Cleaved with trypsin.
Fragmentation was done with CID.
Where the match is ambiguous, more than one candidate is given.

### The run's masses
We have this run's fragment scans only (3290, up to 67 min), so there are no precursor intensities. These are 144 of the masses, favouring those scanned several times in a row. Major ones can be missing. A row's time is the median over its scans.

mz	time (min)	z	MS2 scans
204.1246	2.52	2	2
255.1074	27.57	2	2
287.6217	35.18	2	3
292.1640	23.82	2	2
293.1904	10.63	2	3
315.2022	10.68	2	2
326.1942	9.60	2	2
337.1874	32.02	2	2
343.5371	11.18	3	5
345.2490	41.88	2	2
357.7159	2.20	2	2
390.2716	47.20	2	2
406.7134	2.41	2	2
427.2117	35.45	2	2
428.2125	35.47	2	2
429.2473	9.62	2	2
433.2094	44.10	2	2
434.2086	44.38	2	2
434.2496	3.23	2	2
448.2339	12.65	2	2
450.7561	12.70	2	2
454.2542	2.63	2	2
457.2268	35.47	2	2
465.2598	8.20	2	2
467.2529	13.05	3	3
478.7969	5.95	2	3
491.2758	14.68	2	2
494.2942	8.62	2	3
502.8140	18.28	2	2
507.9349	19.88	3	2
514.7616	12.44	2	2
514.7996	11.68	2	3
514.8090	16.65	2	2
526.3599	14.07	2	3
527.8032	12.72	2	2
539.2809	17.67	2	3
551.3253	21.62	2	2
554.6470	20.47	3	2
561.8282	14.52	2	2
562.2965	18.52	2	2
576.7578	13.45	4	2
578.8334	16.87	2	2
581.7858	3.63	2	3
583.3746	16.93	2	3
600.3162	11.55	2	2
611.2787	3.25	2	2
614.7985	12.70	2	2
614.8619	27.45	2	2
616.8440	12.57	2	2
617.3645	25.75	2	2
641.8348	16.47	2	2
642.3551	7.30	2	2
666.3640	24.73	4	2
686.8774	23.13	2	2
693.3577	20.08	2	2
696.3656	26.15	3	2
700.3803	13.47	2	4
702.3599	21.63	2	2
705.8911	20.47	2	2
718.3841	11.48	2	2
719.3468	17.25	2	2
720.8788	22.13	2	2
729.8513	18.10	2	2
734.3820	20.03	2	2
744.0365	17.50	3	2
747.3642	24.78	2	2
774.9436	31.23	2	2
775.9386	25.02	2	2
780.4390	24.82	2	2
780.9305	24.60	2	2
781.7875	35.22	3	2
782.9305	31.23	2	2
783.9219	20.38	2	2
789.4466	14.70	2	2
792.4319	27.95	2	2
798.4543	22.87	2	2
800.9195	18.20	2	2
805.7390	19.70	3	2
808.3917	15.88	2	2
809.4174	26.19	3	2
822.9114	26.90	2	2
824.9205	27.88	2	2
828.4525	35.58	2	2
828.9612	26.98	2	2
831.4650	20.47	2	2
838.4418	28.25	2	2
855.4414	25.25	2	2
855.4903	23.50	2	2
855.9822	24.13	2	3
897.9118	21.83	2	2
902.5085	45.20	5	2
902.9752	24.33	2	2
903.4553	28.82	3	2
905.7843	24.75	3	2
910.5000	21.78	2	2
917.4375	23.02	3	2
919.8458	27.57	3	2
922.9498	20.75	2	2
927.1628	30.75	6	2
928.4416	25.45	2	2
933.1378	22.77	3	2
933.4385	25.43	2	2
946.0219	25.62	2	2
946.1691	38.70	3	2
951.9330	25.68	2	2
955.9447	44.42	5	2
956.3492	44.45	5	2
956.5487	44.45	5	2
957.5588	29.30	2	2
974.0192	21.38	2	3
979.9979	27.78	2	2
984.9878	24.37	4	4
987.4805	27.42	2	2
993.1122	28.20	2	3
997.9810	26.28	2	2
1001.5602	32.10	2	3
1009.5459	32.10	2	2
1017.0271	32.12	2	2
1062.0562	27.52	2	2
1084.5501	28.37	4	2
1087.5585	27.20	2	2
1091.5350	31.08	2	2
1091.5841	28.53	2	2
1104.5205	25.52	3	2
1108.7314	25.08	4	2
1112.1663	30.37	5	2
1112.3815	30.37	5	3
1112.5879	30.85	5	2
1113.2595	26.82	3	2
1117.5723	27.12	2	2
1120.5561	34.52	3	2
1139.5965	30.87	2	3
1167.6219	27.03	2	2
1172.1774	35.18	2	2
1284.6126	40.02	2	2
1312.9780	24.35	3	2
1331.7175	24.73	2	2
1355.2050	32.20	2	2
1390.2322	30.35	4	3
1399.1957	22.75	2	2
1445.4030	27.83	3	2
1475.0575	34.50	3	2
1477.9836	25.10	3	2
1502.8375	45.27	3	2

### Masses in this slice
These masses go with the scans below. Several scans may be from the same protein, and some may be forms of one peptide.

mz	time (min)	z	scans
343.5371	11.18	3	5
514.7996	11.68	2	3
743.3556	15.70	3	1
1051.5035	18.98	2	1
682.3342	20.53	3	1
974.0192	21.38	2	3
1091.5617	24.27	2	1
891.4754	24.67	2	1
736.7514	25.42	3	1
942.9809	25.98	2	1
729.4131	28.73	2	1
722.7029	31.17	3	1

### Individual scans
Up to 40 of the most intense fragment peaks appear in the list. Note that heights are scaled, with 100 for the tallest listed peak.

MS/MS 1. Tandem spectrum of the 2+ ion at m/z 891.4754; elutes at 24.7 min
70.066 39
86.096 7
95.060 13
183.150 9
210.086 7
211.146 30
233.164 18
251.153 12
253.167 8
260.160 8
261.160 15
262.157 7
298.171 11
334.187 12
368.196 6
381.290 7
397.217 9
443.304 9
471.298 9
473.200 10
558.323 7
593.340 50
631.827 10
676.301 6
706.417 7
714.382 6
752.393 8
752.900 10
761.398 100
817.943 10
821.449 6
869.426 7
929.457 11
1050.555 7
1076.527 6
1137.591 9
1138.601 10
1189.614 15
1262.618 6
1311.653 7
Ion assignments: 260.160 y2 +IQ, 397.217 y3 +H, 593.340 y5 +PV, 706.417 y6 +I, 821.449 y7 +D, 1050.555 y10 +SAA, 1137.591 y11 +S, 1311.653 y13 +SS, 761.398 y15++ +PI, 817.943 y16++ +L, 261.160 b2 +FL, 471.298 b4 +PI, 558.323 b5 +S, 1076.527 b11, 1189.614 b12 +I, 752.393 y15-H2O++, 714.382 b7-H2O, 752.900 b15-H2O++, 233.164 a2, 443.304 a4, 251.153 internal-HI, 334.187 internal-PVH, 70.066 immonium P, 86.096 immonium L/I, 1138.601 y11 13C
Likeliest peptide: FLPISSSSAADIPVHIQ
Estimated probability: 99%
Not ruled out: none

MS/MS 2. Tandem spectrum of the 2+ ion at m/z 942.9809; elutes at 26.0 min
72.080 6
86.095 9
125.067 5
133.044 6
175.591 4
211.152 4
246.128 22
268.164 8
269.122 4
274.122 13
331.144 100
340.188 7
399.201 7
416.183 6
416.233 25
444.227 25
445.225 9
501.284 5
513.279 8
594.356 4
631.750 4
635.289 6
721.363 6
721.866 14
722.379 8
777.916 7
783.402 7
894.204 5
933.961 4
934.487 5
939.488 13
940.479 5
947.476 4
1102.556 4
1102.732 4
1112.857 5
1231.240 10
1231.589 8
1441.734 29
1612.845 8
Ion assignments: 939.488 y9, 1102.556 y10 +Y, 1231.589 y11 +E, 1441.734 y13 +PL, 721.363 y13++, 777.916 y14++ +L, 274.122 b2 +C(cam)L, 331.144 b3 +G, 444.227 b4 +L, 783.402 b7 +PLE, 133.044 a1, 246.128 a2, 416.233 a4, 933.961 precursor-H2O++, 268.164 internal-GLP, 340.188 internal-PLE, 86.095 immonium L/I
Likeliest peptide: C(cam)LGLPLEYGSYTTALAR
Estimated probability: 90%
Not ruled out: none

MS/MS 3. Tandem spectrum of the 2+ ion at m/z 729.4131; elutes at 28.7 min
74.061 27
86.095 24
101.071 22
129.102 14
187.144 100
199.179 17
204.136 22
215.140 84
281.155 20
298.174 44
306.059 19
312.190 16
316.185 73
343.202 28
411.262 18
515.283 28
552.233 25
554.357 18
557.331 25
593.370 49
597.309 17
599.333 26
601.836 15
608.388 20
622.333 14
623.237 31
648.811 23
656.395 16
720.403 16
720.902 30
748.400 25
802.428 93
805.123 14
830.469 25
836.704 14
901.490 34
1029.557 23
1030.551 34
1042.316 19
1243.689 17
Ion assignments: 204.136 y2 +GK, 802.428 y7, 901.490 y8 +V, 1029.557 y9 +Q, 515.283 y9++, 1243.689 y11 +TI, 215.140 b2 +TI, 316.185 b3 +T, 557.331 b5 +IQ, 656.395 b6 +V, 129.102 y1-H2O, 298.174 b3-H2O, 411.262 b4-H2O, 74.061 a1, 187.144 a2, 720.403 precursor-H2O++, 720.902 precursor-NH3++, 86.095 immonium L/I, 101.071 immonium Q
Likeliest peptide: TITIQVPLWMAGK
Estimated probability: 99%
Not ruled out: none

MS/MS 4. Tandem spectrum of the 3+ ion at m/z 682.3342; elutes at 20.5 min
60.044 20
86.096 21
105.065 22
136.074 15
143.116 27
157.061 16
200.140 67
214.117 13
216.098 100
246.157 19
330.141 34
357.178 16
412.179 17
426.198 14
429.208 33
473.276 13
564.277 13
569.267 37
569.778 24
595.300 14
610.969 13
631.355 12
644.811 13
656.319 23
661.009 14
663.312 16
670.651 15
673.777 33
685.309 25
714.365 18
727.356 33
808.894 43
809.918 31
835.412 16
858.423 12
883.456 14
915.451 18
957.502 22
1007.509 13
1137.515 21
Ion assignments: 246.157 y2 +AR, 357.178 y7++, 883.456 y9 +GI, 727.356 y14++, 808.894 y15++ +Y, 858.423 y16++ +V, 915.451 y17++ +N, 216.098 b2 +SQ, 330.141 b3 +N, 429.208 b4 +V, 412.179 b4-NH3, 60.044 a1, 214.117 internal-NV, 86.096 immonium L/I, 136.074 immonium Y
Likeliest peptide: SQNVYELQEAGIGGICHAR
Estimated probability: 90%
Not ruled out: none

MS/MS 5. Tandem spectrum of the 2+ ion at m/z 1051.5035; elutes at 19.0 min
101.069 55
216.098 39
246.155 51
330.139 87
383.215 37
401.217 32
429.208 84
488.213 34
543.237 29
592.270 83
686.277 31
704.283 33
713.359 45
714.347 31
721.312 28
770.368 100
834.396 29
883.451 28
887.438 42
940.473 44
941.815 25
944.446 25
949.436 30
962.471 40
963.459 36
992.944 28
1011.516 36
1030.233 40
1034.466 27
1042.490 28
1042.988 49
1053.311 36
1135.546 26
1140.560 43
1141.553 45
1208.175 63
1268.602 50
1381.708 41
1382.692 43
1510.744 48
Compared with scan 4, this peptide measures about 57.01 Da heavier. Shared peaks include that scan's b2, b3, b4 and y2. Moved by the same mass: that scan's y9 to 940.473.
Ion assignments: 246.155 y2 +AR, 383.215 y3 +H, 543.237 y4 +C(cam), 713.359 y6 +GI, 770.368 y7 +G, 883.451 y8 +I, 940.473 y9 +G, 1011.516 y10 +A, 1140.560 y11 +E, 1268.602 y12 +Q, 1381.708 y13 +L, 1510.744 y14 +E, 216.098 b2 +SQ, 330.139 b3 +N, 429.208 b4 +V, 592.270 b5 +Y, 721.312 b6 +E, 834.396 b7 +L, 962.471 b8 +Q, 704.283 b6-NH3, 944.446 b8-H2O, 1042.490 precursor-H2O++, 1042.988 precursor-NH3++, 101.069 immonium Q
Likeliest peptide: SQNVYELQEAGIGGIC(cam)HAR
Estimated probability: 99%
Not ruled out: none

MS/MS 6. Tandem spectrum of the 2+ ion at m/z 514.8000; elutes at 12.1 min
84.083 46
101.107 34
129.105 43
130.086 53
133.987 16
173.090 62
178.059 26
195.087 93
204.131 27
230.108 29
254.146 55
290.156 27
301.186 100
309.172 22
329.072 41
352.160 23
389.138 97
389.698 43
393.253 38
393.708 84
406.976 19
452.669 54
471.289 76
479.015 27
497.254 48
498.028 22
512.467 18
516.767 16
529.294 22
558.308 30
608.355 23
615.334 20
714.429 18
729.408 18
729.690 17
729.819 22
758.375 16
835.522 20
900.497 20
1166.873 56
Ion assignments: 204.131 y2 +GK, 301.186 y3 +P, 471.289 y5 +GL, 608.355 y6 +H, 195.087 b2 +GH, 558.308 b5 +ILH, 615.334 b6 +G, 130.086 y1-NH3, 290.156 b3-H2O, 101.107 immonium K
Likeliest peptide: GHILHGLPGK
Estimated probability: 99%
Not ruled out: none

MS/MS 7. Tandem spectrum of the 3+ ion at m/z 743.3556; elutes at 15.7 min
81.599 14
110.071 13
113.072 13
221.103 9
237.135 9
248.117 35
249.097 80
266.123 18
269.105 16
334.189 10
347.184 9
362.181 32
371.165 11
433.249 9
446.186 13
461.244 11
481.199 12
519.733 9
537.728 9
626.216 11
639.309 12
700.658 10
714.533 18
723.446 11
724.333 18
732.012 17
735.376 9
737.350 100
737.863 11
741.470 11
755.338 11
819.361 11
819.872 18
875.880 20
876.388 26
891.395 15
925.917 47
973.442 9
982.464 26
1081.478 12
Ion assignments: 639.309 y5, 891.395 y7 +HD, 519.733 y8++ +F, 819.361 y13++, 875.880 y14++ +L, 266.123 b2 +QH, 737.863 b12++, 973.442 y16-NH3++, 248.117 b2-H2O, 249.097 b2-NH3, 362.181 b3-NH3, 461.244 b4-NH3, 737.350 precursor-H2O+++, 371.165 internal-NQQ, 110.071 immonium H, 876.388 y14++ 13C
Likeliest peptide: QHIVLNNQQDFHDDVSYR
Estimated probability: 90%
Not ruled out: none

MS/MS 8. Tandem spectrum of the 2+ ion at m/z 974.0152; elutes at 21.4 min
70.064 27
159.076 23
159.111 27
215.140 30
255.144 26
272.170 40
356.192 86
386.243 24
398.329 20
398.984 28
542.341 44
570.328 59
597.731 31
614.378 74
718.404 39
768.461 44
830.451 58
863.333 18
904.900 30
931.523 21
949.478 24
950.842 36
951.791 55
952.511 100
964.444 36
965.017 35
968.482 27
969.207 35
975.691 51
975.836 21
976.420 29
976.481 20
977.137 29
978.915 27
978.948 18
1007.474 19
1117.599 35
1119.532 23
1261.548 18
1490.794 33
Ion assignments: 272.170 y2 +PR, 614.378 y5 +SVR, 830.451 y7 +TD, 1490.794 y13, 159.076 b2 +TG, 570.328 b6, 768.461 b8 +VV, 931.523 b9 +Y, 1117.599 b11 +AD, 255.144 y2-NH3, 965.017 precursor-H2O++, 356.192 internal-GGLQ, 70.064 immonium P
Likeliest peptide: TGGLQLVVYADTDSVRPR
Estimated probability: 90%
Not ruled out: none

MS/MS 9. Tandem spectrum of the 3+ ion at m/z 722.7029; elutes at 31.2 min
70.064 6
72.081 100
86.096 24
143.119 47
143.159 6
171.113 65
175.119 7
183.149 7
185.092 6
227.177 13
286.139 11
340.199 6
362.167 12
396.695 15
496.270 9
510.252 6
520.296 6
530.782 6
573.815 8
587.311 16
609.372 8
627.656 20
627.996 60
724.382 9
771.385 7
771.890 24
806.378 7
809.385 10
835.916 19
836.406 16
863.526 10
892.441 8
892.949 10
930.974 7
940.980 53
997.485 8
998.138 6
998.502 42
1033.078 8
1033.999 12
Ion assignments: 175.119 y1 +R, 809.385 y6, 771.385 y14++, 835.916 y15++ +E, 892.441 y16++ +I, 940.980 y17++ +P, 627.656 y17+++, 998.502 y18++ +D, 1033.999 y19++ +A, 171.113 b2 +VA, 286.139 b3 +D, 496.270 b5 +PI, 724.382 b7 +EV, 396.695 y6-NH3++, 143.119 a2, 70.064 immonium P, 72.081 immonium V, 86.096 immonium L/I, 892.949 y16++ 13C
Likeliest peptide: VADPIEVGIAAEGLQEMFVR, carrying a sodium ion in place of a proton (+21.982 Da) at an undetermined site
Estimated probability: 40%
Not ruled out: none of these - 60%

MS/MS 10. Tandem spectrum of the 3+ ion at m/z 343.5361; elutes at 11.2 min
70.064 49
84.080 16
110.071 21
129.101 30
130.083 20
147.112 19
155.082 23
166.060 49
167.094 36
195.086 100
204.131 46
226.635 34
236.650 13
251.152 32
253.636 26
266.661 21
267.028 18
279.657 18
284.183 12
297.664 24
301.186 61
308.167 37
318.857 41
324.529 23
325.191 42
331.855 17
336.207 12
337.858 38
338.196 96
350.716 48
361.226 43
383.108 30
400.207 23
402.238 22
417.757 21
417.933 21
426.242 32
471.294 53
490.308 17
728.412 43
Same neutral mass as scan 6, at another charge. Recurring here: that scan's b2, y2, y3 and y5.
Ion assignments: 147.112 y1 +K, 204.131 y2 +G, 301.186 y3 +P, 471.294 y5 +GL, 361.226 y7++ +LH, 417.757 y8++ +I, 324.529 y9+++ +H, 195.086 b2 +GH, 308.167 b3 +I, 279.657 b5++ +LH, 728.412 b7 +GL, 129.101 y1-H2O, 130.083 y1-NH3, 167.094 a2, 337.858 precursor-NH3+++, 155.082 internal-PG, 70.064 immonium P, 84.080 immonium K-NH3, 110.071 immonium H
Likeliest peptide: GHILHGLPGK
Estimated probability: 99%
Not ruled out: none

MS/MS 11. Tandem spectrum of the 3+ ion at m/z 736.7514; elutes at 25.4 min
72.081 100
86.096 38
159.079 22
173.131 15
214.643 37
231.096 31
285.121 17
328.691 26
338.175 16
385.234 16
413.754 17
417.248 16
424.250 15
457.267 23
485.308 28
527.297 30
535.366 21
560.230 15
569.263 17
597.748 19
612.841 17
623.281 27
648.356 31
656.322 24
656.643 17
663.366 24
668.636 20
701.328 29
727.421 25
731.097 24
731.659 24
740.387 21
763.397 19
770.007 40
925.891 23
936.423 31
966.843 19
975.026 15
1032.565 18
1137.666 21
Ion assignments: 535.366 y4, 1137.666 y10, 612.841 y11++ +S, 648.356 y12++ +A, 727.421 b6, 413.754 b7++ +V, 457.267 b8++ +S, 975.026 b18++, 527.297 b10-H2O++, 72.081 immonium V, 86.096 immonium L/I
Likeliest peptide: RWLLSAVSASGTTETLKFLK
Estimated probability: 90%
Not ruled out: none

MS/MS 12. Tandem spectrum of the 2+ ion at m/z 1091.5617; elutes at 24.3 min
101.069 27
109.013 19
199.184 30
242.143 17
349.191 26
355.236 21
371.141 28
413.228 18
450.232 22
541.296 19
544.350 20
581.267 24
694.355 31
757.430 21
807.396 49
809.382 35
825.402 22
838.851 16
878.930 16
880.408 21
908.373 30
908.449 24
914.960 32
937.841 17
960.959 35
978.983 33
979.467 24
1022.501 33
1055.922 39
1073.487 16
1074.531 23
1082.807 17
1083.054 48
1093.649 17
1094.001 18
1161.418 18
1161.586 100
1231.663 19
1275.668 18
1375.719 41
Ion assignments: 450.232 y4, 581.267 y5 +M, 694.355 y6 +L, 809.382 y7 +D, 880.408 y8 +A, 1161.586 y11 +PIA, 1375.719 y13 +TL, 878.930 y16++ +DEH, 355.236 b3 +LLQ, 541.296 b5 +AD, 807.396 b7 +EH, 908.449 b8 +T, 1231.663 b11 +LPI, 199.184 a2, 1083.054 precursor-NH3++, 101.069 immonium Q
Likeliest peptide: LLQADEHTLPIAADLMTSSR
Estimated probability: 99%
Not ruled out: none

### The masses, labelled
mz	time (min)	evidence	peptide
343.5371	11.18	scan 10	GHILHGLPGK
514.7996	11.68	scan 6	GHILHGLPGK
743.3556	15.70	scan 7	QHIVLNNQQDFHDDVSYR
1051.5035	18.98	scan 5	SQNVYELQEAGIGGIC(cam)HAR
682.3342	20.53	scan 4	SQNVYELQEAGIGGICHAR
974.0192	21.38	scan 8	TGGLQLVVYADTDSVRPR
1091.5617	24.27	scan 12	LLQADEHTLPIAADLMTSSR
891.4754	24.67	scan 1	FLPISSSSAADIPVHIQ
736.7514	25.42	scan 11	RWLLSAVSASGTTETLKFLK
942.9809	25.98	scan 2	C(cam)LGLPLEYGSYTTALAR
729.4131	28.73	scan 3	TITIQVPLWMAGK
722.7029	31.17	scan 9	VADPIEVGIAAEGLQEMFVR, carrying a sodium ion in place of a proton (+21.982 Da) at an undetermined site (only a guess)